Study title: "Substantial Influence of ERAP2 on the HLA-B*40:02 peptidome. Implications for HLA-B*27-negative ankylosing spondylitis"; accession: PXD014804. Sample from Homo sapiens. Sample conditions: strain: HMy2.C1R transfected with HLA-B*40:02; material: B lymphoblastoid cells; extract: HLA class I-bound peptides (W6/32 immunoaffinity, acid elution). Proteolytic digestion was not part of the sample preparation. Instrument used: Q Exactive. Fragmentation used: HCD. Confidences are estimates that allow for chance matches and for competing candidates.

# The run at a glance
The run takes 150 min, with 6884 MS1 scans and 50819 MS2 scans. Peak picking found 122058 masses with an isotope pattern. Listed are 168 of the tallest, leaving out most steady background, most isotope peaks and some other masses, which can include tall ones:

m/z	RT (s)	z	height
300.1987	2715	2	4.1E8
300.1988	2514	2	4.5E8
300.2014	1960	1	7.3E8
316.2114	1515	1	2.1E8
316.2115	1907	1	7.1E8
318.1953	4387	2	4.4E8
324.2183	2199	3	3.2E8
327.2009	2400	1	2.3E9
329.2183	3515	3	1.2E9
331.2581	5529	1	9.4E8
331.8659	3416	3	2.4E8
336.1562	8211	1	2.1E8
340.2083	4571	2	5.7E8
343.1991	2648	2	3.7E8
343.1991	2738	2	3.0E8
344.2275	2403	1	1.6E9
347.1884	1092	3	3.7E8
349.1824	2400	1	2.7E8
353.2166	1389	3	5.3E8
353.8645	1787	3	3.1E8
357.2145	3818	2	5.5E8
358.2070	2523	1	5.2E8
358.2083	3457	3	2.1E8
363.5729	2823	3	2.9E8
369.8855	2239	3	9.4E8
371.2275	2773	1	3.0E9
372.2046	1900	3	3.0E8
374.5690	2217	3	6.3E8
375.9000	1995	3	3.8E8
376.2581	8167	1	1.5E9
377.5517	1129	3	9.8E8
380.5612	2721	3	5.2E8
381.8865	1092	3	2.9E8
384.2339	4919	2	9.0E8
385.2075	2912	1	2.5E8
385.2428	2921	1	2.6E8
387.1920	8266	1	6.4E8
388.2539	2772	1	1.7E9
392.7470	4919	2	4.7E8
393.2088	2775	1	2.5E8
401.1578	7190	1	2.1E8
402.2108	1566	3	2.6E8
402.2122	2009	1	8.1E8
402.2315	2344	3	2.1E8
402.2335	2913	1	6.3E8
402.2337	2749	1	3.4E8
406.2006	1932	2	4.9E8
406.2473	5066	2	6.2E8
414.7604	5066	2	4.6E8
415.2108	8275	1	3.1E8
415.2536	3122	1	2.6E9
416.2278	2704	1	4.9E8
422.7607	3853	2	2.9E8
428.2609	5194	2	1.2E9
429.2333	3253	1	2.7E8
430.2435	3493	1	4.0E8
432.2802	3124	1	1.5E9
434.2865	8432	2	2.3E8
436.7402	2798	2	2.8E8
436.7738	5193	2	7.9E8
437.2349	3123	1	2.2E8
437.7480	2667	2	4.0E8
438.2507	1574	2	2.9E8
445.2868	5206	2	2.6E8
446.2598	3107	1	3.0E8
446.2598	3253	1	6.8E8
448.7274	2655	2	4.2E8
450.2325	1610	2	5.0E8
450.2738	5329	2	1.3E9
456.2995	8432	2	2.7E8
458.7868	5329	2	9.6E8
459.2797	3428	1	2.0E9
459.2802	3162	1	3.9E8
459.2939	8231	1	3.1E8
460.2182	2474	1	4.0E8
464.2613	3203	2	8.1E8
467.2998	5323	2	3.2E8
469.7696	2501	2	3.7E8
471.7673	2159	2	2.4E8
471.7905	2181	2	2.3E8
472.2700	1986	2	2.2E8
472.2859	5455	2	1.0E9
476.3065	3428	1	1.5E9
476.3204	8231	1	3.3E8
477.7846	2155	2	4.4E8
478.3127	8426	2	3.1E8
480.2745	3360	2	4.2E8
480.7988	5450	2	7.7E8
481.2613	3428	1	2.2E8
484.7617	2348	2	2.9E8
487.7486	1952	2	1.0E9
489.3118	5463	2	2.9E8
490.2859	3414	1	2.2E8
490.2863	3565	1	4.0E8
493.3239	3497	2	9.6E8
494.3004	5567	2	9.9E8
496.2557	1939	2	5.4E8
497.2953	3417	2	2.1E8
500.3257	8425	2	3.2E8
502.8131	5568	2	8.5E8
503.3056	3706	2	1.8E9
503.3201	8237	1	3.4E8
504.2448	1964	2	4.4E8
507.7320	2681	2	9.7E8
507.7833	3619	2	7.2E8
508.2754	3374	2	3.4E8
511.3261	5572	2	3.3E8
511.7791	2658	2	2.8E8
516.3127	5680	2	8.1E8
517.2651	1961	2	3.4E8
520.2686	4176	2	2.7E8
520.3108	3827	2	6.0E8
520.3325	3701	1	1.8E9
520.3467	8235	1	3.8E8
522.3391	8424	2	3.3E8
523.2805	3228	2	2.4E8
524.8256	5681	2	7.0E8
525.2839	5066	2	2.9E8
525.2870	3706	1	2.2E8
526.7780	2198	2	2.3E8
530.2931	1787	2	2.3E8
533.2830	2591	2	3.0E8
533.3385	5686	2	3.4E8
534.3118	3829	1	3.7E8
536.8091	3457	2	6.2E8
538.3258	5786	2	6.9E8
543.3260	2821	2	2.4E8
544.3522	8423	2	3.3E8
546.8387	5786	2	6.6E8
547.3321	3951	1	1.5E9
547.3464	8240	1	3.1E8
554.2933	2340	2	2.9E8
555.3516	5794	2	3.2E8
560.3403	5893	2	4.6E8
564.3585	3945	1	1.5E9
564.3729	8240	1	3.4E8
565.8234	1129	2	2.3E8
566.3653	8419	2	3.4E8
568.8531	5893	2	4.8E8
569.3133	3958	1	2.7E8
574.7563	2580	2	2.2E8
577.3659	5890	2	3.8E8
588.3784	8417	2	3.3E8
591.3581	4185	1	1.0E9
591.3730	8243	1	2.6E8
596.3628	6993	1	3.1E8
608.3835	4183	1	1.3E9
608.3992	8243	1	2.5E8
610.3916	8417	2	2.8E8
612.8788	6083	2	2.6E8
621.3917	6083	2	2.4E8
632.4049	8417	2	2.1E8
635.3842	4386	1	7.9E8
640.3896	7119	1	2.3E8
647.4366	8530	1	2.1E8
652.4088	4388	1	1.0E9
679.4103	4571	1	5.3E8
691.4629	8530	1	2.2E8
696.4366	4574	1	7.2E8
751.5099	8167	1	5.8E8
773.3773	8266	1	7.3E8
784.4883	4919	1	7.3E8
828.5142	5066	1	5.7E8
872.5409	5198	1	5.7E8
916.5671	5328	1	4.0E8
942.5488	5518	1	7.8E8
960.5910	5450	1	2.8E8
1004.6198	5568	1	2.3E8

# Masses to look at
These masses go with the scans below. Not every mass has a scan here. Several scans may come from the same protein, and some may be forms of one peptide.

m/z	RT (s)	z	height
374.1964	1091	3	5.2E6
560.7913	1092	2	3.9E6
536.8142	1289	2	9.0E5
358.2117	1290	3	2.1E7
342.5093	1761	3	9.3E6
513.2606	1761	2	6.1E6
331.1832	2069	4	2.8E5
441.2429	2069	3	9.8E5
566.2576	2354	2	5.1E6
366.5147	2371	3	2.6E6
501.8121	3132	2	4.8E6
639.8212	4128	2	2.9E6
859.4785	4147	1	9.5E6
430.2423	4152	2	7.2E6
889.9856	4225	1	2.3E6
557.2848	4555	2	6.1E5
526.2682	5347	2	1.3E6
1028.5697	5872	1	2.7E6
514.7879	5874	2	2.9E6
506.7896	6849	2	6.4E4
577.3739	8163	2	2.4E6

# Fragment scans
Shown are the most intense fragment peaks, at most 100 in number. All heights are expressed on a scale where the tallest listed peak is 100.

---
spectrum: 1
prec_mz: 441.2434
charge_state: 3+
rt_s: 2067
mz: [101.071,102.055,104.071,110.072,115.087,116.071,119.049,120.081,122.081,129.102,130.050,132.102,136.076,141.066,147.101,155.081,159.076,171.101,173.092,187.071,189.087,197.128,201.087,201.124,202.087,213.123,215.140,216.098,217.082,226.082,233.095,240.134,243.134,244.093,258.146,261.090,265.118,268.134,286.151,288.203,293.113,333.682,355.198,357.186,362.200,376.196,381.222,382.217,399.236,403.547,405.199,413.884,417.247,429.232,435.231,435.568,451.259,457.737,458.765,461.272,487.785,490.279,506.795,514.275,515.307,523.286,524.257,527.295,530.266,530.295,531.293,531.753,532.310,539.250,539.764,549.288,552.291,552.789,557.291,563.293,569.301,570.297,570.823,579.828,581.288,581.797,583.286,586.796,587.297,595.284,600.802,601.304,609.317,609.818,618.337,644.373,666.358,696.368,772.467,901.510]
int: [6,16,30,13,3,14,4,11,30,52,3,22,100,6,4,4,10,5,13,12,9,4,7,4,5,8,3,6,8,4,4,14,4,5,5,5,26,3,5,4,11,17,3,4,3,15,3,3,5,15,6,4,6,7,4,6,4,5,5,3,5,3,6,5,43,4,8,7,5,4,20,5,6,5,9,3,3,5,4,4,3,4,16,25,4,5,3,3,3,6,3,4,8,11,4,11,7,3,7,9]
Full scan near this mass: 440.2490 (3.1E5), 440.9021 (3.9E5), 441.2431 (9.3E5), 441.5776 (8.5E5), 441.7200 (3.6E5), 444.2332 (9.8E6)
Identified fragments: y1 = 132.102, y2 = 288.203, y3 = 417.247, y4 = 531.293, y5 = 644.373, y6 = 772.467, y7 = 901.510, y7(2+) = 451.259, y8(2+) = 515.307, y9(2+) = 579.828, b2 = 293.113, y3-H2O = 399.236, y8-NH3(2+) = 506.795, y9-H2O(2+) = 570.823, b9-NH3(2+) = 587.297, a2 = 265.118, precursor-NH3(3+) = 435.568, immonium E = 102.055, immonium Y = 136.076
Best match: YEKEKLNERL
ID confidence: confident
Other candidates: n/a
From: 60 kDa heat shock protein, mitochondrial (HSPD1, P10809)

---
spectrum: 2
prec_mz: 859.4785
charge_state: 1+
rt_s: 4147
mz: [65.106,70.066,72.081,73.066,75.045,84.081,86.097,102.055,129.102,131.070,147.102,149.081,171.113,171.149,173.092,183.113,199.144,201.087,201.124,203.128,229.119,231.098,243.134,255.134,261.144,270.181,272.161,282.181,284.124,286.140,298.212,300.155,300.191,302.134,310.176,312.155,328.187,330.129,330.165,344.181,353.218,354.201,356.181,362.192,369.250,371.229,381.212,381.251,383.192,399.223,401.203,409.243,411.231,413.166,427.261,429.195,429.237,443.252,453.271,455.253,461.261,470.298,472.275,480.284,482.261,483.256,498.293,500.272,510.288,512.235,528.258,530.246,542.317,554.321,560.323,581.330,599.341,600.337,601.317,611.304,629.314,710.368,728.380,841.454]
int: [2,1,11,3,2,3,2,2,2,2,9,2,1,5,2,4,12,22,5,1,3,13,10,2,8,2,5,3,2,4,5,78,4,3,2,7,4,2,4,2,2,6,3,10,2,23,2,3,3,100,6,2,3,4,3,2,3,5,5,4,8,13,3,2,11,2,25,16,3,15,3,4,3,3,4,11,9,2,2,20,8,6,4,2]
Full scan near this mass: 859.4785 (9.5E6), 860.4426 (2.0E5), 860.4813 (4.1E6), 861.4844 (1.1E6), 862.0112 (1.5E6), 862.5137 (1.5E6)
Identified fragments: y2 = 261.144, y3 = 362.192, y4 = 461.261, b2 = 201.087, b3 = 300.155, b4 = 399.223, b5 = 498.293, b6 = 599.341, b7 = 728.380, y2-H2O = 243.134, y3-H2O = 344.181, y4-H2O = 443.252, y5-H2O = 542.317, b4-H2O = 381.212, b5-H2O = 480.284, b6-H2O = 581.330, b7-H2O = 710.368, a2 = 173.092, a3 = 272.161, a4 = 371.229, a5 = 470.298, int VV-CO = 171.149, int VT-H2O = 183.113, int VV = 199.144, int VT = 201.124, int EV = 229.119, int TE = 231.098, int VVT-H2O = 282.181, int VVV = 298.212, int VVT = 300.191, int EVV-H2O = 310.176, int VTE-H2O = 312.155, int EVV = 328.187, int VTE = 330.165, int VVTE = 429.237, immonium V = 72.081, immonium L/I = 86.097, immonium E = 102.055
Best match: AEVVVTEI
ID confidence: confident
Other candidates: n/a
From: 60 kDa heat shock protein, mitochondrial (HSPD1, P10809)

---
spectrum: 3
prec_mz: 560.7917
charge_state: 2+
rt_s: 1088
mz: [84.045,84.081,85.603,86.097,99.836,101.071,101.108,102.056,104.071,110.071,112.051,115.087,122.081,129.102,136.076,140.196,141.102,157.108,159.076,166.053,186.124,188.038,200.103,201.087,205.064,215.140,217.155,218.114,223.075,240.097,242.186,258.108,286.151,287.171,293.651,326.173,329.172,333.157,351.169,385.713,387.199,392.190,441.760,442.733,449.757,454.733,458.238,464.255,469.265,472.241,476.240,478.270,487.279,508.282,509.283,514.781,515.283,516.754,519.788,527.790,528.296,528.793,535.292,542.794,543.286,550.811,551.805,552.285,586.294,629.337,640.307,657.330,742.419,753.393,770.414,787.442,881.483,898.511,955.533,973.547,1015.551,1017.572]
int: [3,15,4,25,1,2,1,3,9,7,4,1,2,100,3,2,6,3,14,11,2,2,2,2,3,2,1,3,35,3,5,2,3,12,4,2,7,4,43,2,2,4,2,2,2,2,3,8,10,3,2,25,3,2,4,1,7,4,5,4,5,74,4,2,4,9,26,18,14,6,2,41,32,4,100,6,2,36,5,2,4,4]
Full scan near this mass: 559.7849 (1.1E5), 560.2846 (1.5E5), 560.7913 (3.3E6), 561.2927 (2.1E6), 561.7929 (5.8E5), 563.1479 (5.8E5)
Identified fragments: y1 = 166.053, y2 = 223.075, y3 = 351.169, y4 = 464.255, y5 = 535.292, b2 = 286.151, b3 = 387.199, b4 = 458.238, b5 = 586.294, b5(2+) = 293.651, b6 = 657.330, b6(2+) = 329.172, b7 = 770.414, b7(2+) = 385.713, b8 = 898.511, b8(2+) = 449.757, b9 = 955.533, b9(2+) = 478.270, y2-CH4SO = 159.076, y2-H2O = 205.064, y3-CH4SO = 287.171, y3-H2O = 333.157, b6-NH3 = 640.307, b7-NH3 = 753.393, b8-NH3 = 881.483, b9-H2O(2+) = 469.265, a6 = 629.337, a7 = 742.419, precursor-CH4SO(2+) = 528.793, precursor-NH3(2+) = 552.285, int KG = 186.124, int AQ = 200.103, int IK = 242.186, immonium E-H2O = 84.045, immonium K-NH3 = 84.081, immonium L/I = 86.097, immonium Q = 101.071, immonium K = 101.108, immonium E = 102.056
Best match: RETAQAIKGM[Oxidation]
ID confidence: confident
Other candidates: n/a
From: Large ribosomal subunit protein uL22 (RPL17, P18621)

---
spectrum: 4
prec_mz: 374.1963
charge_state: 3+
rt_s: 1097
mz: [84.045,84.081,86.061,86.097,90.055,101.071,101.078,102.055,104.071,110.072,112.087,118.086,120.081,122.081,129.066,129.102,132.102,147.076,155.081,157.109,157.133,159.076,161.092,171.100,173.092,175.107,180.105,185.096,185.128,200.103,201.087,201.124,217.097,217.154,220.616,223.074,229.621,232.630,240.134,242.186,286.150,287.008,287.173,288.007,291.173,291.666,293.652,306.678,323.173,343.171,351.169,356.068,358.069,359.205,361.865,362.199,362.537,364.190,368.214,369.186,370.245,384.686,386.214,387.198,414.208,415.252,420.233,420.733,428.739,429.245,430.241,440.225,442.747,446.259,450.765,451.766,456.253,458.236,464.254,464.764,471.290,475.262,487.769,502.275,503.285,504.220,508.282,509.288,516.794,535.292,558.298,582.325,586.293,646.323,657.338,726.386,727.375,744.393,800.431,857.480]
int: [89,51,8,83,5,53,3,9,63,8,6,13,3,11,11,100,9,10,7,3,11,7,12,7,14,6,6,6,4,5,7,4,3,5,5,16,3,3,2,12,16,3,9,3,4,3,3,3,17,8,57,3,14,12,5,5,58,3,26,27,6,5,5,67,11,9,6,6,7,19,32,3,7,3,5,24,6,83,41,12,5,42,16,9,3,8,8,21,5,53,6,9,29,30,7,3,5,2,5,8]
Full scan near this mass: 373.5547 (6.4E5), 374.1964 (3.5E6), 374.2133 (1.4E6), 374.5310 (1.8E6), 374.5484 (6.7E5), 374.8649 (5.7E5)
The same neutral mass as scan 3, at another charge and at about the same time. The peaks in common include that scan's b4, b5, b5(2+), b6, y2, y3, y4 and y5.
Identified fragments: y2 = 223.074, y3 = 351.169, y4 = 464.254, y4(2+) = 232.630, y5 = 535.292, b2 = 286.150, b3 = 387.198, b4 = 458.236, b4(2+) = 229.621, b5 = 586.293, b5(2+) = 293.652, b6 = 657.338, y2-CH4SO = 159.076, y3-CH4SO = 287.173, y5-CH4SO = 471.290, y6-NH3 = 646.323, b3-H2O = 369.186, b3-H2O(2+) = 185.096, b4-H2O = 440.225, b4-H2O(2+) = 220.616, a3 = 359.205, a4 = 430.241, a5 = 558.298, int AIKG = 370.245, immonium E-H2O = 84.045, immonium K-NH3 = 84.081, immonium L/I = 86.097, immonium Q = 101.071, immonium E = 102.055, immonium R-NH3 = 112.087
Best match: RETAQAIKGM[Oxidation]
ID confidence: confident
Other candidates: n/a
From: Large ribosomal subunit protein uL22 (RPL17, P18621)

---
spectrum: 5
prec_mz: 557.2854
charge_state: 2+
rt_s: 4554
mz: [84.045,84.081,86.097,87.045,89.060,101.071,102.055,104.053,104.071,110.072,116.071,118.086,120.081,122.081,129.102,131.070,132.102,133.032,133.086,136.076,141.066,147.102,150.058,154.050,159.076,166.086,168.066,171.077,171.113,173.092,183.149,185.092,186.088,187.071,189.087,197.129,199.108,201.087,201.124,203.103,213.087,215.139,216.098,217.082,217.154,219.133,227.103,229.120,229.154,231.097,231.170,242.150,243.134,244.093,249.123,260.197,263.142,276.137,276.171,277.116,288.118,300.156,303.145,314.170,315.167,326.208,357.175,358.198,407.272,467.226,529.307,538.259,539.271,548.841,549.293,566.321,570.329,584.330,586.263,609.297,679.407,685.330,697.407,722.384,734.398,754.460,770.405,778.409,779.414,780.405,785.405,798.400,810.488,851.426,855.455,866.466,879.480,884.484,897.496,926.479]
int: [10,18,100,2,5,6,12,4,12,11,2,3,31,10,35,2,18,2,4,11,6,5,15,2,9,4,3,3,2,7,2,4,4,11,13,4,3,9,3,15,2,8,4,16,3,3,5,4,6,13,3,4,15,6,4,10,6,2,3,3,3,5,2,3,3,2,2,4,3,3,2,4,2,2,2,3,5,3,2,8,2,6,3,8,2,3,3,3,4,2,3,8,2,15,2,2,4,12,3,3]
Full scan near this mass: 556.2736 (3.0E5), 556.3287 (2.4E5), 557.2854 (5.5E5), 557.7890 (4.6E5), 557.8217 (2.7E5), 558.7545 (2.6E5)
Identified fragments: y1 = 150.058, y2 = 263.142, b2 = 217.082, b4 = 467.226, b5 = 538.259, b6 = 609.297, b7 = 722.384, b8 = 851.426, y8-H2O = 879.480, a2 = 189.087, int AIE = 314.170, immonium E-H2O = 84.045, immonium L/I = 86.097, immonium E = 102.055, immonium M = 104.053, immonium H = 110.072
Best match: SEHLAAIEIM
ID confidence: confident
Other candidates: n/a
From: Eukaryotic translation initiation factor 2 subunit 3 (EIF2S3, P41091) (or a close relative)

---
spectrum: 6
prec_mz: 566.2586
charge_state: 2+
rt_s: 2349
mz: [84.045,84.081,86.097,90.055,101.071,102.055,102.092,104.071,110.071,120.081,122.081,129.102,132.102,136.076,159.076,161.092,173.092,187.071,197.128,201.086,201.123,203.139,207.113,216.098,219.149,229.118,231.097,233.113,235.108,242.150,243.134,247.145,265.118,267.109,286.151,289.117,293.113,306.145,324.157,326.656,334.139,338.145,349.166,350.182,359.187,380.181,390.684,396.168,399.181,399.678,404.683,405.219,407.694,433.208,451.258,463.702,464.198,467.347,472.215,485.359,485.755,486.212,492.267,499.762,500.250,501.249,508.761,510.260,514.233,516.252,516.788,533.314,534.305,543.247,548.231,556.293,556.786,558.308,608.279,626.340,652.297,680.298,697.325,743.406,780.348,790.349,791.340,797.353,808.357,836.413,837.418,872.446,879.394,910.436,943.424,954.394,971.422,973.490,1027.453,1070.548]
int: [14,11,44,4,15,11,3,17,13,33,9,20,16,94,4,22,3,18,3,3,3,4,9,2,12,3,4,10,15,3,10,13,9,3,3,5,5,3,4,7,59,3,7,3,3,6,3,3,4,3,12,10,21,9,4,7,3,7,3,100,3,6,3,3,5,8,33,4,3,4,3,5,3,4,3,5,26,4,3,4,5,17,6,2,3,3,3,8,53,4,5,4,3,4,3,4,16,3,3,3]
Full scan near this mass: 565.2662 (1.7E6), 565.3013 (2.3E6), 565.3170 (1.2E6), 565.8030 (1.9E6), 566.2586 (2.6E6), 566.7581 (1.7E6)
Identified fragments: y1 = 90.055, y2 = 161.092, y3 = 324.157, b2 = 201.086, b3 = 338.145, b6 = 680.298, b7 = 808.357, b7(2+) = 404.683, b8 = 971.422, b8(2+) = 486.212, y3-H2O = 306.145, b7-H2O = 790.349, b7-NH3(2+) = 396.168, b8-NH3 = 954.394, a2 = 173.092, a8 = 943.424, immonium E-H2O = 84.045, immonium L/I = 86.097, immonium Q = 101.071, immonium E = 102.055, immonium H = 110.071, immonium Y = 136.076
Best match: AEHNDLQYAA
ID confidence: probable
Other candidates: n/a
From: Eukaryotic translation initiation factor 2 subunit 3 (EIF2S3, P41091) (or a close relative)

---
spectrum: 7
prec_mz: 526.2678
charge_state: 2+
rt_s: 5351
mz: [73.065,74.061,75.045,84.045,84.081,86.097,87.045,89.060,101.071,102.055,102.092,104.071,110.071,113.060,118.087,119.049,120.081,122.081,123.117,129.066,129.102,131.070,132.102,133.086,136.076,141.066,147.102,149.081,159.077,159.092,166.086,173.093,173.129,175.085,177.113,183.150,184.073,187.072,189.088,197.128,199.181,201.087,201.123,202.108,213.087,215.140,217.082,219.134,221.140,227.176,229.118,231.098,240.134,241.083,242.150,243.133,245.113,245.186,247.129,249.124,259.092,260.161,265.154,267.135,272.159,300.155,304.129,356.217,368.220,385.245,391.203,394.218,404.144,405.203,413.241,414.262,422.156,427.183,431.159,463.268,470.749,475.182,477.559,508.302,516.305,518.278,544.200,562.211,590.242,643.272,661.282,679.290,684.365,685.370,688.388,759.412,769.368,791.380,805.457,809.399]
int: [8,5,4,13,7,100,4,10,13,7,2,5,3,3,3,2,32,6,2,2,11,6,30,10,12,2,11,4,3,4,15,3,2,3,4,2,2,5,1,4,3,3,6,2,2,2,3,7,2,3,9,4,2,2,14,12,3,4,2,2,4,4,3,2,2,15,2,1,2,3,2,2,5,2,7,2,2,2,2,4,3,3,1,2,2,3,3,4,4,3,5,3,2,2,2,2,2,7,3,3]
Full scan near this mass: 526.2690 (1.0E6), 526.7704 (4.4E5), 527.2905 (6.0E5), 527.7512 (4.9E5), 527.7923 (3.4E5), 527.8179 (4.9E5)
Identified fragments: y1 = 132.102, y2 = 260.161, b2 = 259.092, b3 = 422.156, b6 = 679.290, y2-H2O = 242.150, y2-NH3 = 243.133, y3-NH3 = 356.217, b2-H2O = 241.083, b3-H2O = 404.144, b4-H2O = 475.182, b5-H2O = 562.211, b6-H2O = 661.282, a1 = 102.055, a2 = 231.098, immonium E-H2O = 84.045, immonium L/I = 86.097, immonium Q = 101.071, immonium Y = 136.076
Best match: EEYASVLQL
ID confidence: confident
Other candidates: n/a
From: Origin recognition complex subunit 3 (ORC3, Q9UBD5)

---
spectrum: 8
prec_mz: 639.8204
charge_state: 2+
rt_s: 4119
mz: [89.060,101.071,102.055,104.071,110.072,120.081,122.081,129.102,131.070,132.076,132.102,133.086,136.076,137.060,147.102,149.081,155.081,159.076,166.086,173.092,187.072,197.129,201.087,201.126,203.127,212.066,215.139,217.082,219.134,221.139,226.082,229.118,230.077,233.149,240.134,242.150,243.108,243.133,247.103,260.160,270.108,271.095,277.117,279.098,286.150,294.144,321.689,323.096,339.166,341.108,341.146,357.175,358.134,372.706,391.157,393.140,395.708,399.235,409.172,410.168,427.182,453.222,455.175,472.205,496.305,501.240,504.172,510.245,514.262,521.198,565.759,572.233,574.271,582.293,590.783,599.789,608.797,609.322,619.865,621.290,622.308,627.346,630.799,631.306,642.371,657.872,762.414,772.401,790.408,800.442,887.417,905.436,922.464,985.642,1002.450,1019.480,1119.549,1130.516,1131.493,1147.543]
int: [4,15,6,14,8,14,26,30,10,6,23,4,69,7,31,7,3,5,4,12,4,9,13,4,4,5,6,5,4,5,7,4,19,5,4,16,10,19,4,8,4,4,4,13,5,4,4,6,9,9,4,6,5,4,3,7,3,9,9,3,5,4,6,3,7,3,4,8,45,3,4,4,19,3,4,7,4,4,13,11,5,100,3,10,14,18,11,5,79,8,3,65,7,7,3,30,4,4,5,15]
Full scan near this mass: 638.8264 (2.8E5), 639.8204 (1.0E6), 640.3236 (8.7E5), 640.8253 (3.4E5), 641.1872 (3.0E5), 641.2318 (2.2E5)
Identified fragments: y1 = 132.102, y2 = 260.160, b2 = 286.150, b3 = 399.235, b4 = 514.262, b5 = 627.346, b6 = 790.408, b6(2+) = 395.708, b7 = 905.436, b7(2+) = 453.222, b8 = 1019.480, b8(2+) = 510.245, b9 = 1147.543, b9(2+) = 574.271, y2-H2O = 242.150, y2-NH3 = 243.133, y3-NH3 = 357.175, y4-NH3 = 472.205, b6-H2O = 772.401, b7-H2O = 887.417, b8-NH3 = 1002.450, b8-H2O(2+) = 501.240, b9-NH3 = 1130.516, b9-NH3(2+) = 565.759, a6 = 762.414, a9 = 1119.549, precursor-NH3(2+) = 631.306, int LD = 229.118, int DN = 230.077, int NQ = 243.108, int YD = 279.098, int DNQ = 358.134, int YDN = 393.140, int YDNQ = 521.198, immonium Q = 101.071, immonium E = 102.055, immonium Y = 136.076
Best match: RELDLYDNQI
ID confidence: confident
Other candidates: n/a
From: Protein phosphatase 1 regulatory subunit 7 (PPP1R7, Q15435)

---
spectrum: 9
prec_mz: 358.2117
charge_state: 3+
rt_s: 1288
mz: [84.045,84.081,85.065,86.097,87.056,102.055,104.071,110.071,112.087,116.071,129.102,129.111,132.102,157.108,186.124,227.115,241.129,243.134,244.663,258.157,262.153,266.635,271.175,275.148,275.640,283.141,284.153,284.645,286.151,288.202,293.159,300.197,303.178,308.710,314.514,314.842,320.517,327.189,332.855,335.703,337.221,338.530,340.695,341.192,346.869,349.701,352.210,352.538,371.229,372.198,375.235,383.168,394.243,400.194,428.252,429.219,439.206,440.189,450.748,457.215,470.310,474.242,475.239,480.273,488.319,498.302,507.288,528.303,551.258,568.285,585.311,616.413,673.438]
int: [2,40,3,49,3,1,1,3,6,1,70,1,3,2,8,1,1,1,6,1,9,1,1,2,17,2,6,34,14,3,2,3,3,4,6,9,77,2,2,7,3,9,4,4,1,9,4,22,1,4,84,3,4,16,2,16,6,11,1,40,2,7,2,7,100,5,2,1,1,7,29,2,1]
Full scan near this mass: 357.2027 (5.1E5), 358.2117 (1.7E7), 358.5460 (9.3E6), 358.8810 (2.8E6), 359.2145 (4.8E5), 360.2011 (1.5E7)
Identified fragments: y2 = 288.202, y4 = 488.319, y4(2+) = 244.663, y5 = 616.413, y5(2+) = 308.710, y6 = 673.438, y6(2+) = 337.221, y7(2+) = 394.243, b2 = 286.151, b3 = 400.194, b4 = 457.215, b5 = 585.311, b5(2+) = 293.159, y1-H2O = 157.108, y2-NH3 = 271.175, y4-H2O = 470.310, y5-NH3(2+) = 300.197, b3-NH3 = 383.168, b4-H2O = 439.206, b4-NH3 = 440.189, b5-NH3 = 568.285, b5-H2O(2+) = 284.153, b5-NH3(2+) = 284.645, a2 = 258.157, a3 = 372.198, a4 = 429.219, precursor-H2O(3+) = 352.210, precursor-NH3(3+) = 352.538, int GK = 186.124, immonium E-H2O = 84.045, immonium K-NH3 = 84.081, immonium L/I = 86.097, immonium N = 87.056, immonium E = 102.055, immonium R-NH3 = 112.087
Best match: RENGKTVIR
ID confidence: confident
Other candidates: n/a
From: Proteasome subunit alpha type-4 (PSMA4, P25789)

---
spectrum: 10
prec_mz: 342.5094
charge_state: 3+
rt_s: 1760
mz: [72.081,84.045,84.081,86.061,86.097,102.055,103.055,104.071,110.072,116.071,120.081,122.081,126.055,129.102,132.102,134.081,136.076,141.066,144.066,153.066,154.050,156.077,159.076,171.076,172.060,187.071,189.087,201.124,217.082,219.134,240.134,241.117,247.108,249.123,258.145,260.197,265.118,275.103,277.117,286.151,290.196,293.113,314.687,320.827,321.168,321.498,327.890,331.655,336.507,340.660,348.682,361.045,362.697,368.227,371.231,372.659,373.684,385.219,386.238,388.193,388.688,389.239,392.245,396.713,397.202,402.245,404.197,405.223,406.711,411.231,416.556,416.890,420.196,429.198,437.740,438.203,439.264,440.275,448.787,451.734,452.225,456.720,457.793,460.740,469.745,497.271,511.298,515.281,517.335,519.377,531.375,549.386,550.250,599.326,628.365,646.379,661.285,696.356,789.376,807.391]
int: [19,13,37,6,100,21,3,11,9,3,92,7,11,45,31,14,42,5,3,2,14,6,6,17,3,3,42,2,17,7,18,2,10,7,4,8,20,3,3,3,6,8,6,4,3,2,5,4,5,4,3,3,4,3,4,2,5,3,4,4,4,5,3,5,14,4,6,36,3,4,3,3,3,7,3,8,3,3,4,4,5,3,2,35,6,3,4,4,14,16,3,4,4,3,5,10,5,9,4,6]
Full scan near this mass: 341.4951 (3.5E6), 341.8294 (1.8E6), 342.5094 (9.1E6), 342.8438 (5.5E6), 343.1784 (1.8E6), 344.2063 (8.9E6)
Identified fragments: y1 = 132.102, y2 = 260.197, y3 = 389.239, y4 = 517.335, y5 = 646.379, y6(2+) = 405.223, y7(2+) = 469.745, b2 = 217.082, y3-H2O = 371.231, y5-H2O = 628.365, y5-H2O(2+) = 314.687, y6-NH3(2+) = 396.713, y7-H2O(2+) = 460.740, a2 = 189.087, precursor-H2O(3+) = 336.507, int KEK-H2O = 368.227, int KEK = 386.238, int EKEK = 515.281, int EYEK = 550.250, immonium E-H2O = 84.045, immonium K-NH3 = 84.081, immonium L/I = 86.097, immonium E = 102.055, immonium Y = 136.076
Best match: SEYEKEKL
ID confidence: confident
Other candidates: n/a
From: 60 kDa heat shock protein, mitochondrial (HSPD1, P10809)

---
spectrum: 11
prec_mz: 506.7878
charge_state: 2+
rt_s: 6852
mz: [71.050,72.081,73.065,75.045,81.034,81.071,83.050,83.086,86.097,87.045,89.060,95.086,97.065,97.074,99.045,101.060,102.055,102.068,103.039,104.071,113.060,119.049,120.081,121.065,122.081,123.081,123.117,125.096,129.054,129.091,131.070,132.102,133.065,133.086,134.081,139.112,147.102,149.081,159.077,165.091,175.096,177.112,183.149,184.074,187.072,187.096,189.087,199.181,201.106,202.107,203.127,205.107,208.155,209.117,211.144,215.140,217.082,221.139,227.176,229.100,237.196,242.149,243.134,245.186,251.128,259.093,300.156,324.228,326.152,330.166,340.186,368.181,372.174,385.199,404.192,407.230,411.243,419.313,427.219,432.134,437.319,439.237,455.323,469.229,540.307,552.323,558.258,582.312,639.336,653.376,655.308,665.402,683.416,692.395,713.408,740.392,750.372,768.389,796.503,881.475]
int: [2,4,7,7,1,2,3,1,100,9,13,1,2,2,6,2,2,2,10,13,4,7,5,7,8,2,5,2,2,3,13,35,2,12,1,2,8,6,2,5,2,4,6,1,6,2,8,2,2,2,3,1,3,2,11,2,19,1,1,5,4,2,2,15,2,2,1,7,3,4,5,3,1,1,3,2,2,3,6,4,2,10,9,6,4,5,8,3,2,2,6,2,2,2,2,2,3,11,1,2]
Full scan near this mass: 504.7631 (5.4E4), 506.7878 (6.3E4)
Identified fragments: y1 = 132.102, y2 = 245.186, y4 = 455.323, y6 = 683.416, y7 = 796.503, b2 = 217.082, b3 = 330.166, b4 = 427.219, b5 = 558.258, b6 = 655.308, b7 = 768.389, b8 = 881.475, y2-H2O = 227.176, a2 = 189.087, int LP-CO = 183.149, int PM-CO = 201.106, int LP = 211.144, int EL-CO = 215.140, int PM = 229.100, int EL = 243.134, int PLL = 324.228, int PMP = 326.152, int ELP = 340.186, int LPMP = 439.237, int PMPLL = 552.323, immonium L/I = 86.097, immonium E = 102.055
Best match: SELPMPLLI
ID confidence: probable
Other candidates: n/a
From: UDP-N-acetylglucosamine--dolichyl-phosphate N-acetylglucosaminephosphotransferase (DPAGT1, Q9H3H5)

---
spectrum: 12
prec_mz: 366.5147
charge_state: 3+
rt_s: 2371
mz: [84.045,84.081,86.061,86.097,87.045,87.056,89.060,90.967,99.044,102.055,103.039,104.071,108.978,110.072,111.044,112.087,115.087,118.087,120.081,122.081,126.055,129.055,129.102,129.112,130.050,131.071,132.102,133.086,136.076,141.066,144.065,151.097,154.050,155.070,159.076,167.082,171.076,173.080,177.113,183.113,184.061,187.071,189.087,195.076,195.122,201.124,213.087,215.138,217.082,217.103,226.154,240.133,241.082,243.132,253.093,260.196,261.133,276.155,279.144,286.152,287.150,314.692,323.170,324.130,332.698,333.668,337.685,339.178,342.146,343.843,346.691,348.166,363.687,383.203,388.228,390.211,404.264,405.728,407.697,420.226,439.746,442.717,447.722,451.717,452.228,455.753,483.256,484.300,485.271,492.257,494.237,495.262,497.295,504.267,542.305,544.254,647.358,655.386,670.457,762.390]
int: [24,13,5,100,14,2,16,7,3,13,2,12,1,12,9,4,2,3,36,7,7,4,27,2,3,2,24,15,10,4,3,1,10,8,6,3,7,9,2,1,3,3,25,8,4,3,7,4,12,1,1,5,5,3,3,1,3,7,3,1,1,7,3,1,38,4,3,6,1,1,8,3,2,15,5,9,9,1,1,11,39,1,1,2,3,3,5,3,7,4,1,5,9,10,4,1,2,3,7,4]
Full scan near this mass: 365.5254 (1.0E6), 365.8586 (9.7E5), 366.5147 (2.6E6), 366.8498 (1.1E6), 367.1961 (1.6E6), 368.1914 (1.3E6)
Identified fragments: y1 = 132.102, y2 = 260.196, y3(2+) = 195.122, y5(2+) = 346.691, y6(2+) = 420.226, y5-CH4SO(2+) = 314.692, y5-H2O(2+) = 337.685, y6-CH4SO(2+) = 388.228, b2-H2O = 241.082, b4-H2O = 544.254, a1 = 102.055, immonium E-H2O = 84.045, immonium K-NH3 = 84.081, immonium L/I = 86.097, immonium R-NH3 = 112.087, immonium F = 120.081, immonium R = 129.112
Best match: EEFRM[Oxidation]EKL
ID confidence: confident
Other candidates: n/a
From: Alpha-2-macroglobulin receptor-associated protein (LRPAP1, P30533)

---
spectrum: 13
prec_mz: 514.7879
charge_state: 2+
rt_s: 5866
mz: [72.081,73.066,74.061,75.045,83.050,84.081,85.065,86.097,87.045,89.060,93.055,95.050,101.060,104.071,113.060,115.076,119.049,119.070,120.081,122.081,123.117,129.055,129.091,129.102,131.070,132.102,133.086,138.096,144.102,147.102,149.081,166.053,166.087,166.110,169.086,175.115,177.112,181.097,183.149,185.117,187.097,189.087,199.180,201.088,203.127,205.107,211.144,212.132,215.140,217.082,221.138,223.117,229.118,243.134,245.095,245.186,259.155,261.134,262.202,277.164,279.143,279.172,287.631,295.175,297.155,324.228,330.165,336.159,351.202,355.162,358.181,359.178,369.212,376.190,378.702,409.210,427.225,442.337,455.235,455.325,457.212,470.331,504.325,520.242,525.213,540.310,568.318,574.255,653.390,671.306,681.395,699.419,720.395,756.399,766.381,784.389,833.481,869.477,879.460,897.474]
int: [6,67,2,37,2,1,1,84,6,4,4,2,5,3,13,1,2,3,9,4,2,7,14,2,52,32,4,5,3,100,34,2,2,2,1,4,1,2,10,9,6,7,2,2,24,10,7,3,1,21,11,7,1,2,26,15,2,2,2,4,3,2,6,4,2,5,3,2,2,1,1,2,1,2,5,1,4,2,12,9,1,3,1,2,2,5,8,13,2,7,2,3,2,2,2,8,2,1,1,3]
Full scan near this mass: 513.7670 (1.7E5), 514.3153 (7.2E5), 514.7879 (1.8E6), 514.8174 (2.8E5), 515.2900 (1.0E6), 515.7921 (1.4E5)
Against scan 11, the neutral mass is about 16.00 Da heavier. Recurring here: scan 11's b2, b3, y1, y2 and y4. Shifted by that mass: scan 11's b5 to 574.255, b6 to 671.306, b7 to 784.389, b8 to 897.474, y6 to 699.419.
Identified fragments: y1 = 132.102, y2 = 245.186, y4 = 455.325, y6 = 699.419, b2 = 217.082, b3 = 330.165, b5 = 574.255, b6 = 671.306, b7 = 784.389, b8 = 897.474, b4-H2O = 409.210, b7-CH4SO = 720.395, b7-H2O = 766.381, b8-CH4SO = 833.481, b8-H2O = 879.460, a2 = 189.087, a7 = 756.399, a8 = 869.477, int PLL = 324.228, int LPM[Oxidation] = 358.181, int LPM[Oxidation]P = 455.235, int PM[Oxidation]PLL = 568.318, immonium L/I = 86.097
Best match: SELPM[Oxidation]PLLI
ID confidence: confident
Other candidates: n/a
From: UDP-N-acetylglucosamine--dolichyl-phosphate N-acetylglucosaminephosphotransferase (DPAGT1, Q9H3H5)

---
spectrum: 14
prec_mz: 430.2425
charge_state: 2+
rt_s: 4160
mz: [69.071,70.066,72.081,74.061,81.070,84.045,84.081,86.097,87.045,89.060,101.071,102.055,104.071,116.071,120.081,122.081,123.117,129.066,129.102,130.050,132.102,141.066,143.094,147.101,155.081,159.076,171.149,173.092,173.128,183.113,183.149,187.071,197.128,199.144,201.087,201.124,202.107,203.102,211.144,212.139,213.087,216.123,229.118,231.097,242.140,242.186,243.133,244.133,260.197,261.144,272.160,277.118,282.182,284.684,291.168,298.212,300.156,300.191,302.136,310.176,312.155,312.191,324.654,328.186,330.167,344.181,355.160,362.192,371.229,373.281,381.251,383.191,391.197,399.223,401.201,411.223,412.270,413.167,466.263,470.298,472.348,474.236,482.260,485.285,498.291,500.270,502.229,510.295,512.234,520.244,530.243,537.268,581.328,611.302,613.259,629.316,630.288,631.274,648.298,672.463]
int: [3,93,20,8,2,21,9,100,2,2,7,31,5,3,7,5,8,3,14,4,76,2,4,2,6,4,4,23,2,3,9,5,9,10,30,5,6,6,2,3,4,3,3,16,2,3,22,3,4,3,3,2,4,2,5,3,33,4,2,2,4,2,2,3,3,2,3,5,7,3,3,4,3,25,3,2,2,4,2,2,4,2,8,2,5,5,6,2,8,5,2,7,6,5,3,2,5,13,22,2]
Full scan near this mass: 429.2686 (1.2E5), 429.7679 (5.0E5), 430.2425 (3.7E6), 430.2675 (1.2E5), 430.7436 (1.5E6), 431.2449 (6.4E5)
The same neutral mass as scan 2, at another charge and at about the same time. The peaks in common include scan 2's b2, b3, b4, b5, y2 and y3.
Identified fragments: y1 = 132.102, y2 = 261.144, y3 = 362.192, b2 = 201.087, b3 = 300.156, b4 = 399.223, b5 = 498.291, y2-H2O = 243.133, y3-H2O = 344.181, b6-H2O = 581.328, a2 = 173.092, a3 = 272.160, a4 = 371.229, a5 = 470.298, int VV-CO = 171.149, int VT-CO = 173.128, int VT-H2O = 183.113, int VV = 199.144, int VT = 201.124, int TE-CO = 203.102, int TE-H2O = 213.087, int EV = 229.118, int TE = 231.097, int VVT-H2O = 282.182, int VVV = 298.212, int VVT = 300.191, int EVV-H2O = 310.176, int VTE-H2O = 312.155, int EVV = 328.186, int VTE = 330.167, immonium V = 72.081, immonium T = 74.061, immonium E-H2O = 84.045, immonium L/I = 86.097, immonium E = 102.055
Best match: AEVVVTEI
ID confidence: confident
Other candidates: n/a
From: 60 kDa heat shock protein, mitochondrial (HSPD1, P10809)

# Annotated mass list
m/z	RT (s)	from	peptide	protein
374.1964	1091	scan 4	RETAQAIKGM[Oxidation]	RPL17
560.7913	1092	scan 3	RETAQAIKGM[Oxidation]	RPL17
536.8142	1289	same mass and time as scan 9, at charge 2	RENGKTVIR	PSMA4
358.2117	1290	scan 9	RENGKTVIR	PSMA4
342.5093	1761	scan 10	SEYEKEKL	HSPD1
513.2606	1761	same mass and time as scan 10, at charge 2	SEYEKEKL	HSPD1
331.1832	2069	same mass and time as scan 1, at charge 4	YEKEKLNERL	HSPD1
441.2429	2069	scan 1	YEKEKLNERL	HSPD1
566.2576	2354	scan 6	AEHNDLQYAA	EIF2S3 (or a close relative)
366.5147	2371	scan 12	EEFRM[Oxidation]EKL	LRPAP1
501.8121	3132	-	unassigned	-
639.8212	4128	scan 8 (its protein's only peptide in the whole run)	RELDLYDNQI	PPP1R7 (rests on one peptide)
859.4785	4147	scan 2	AEVVVTEI	HSPD1
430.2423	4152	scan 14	AEVVVTEI	HSPD1
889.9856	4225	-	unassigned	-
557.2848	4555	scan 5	SEHLAAIEIM	EIF2S3 (or a close relative)
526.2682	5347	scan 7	EEYASVLQL	ORC3
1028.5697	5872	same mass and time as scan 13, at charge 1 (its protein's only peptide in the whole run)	SELPM[Oxidation]PLLI	DPAGT1 (rests on one peptide)
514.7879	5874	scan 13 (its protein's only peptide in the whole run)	SELPM[Oxidation]PLLI	DPAGT1 (rests on one peptide)
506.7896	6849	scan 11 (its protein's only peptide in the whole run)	SELPMPLLI	DPAGT1 (rests on one peptide)
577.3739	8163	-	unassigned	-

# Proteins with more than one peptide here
- Scans 1, 2, 10 and 14: 3 peptides of 60 kDa heat shock protein, mitochondrial (HSPD1, P10809). These scans cover residues 383-394 and 542-549 of its 573 residues.
- Scans 5 and 6: 2 peptides of Eukaryotic translation initiation factor 2 subunit 3 (EIF2S3, P41091). These scans cover residues 171-180 and 323-332 of its 472 residues. Each could also come from a close relative.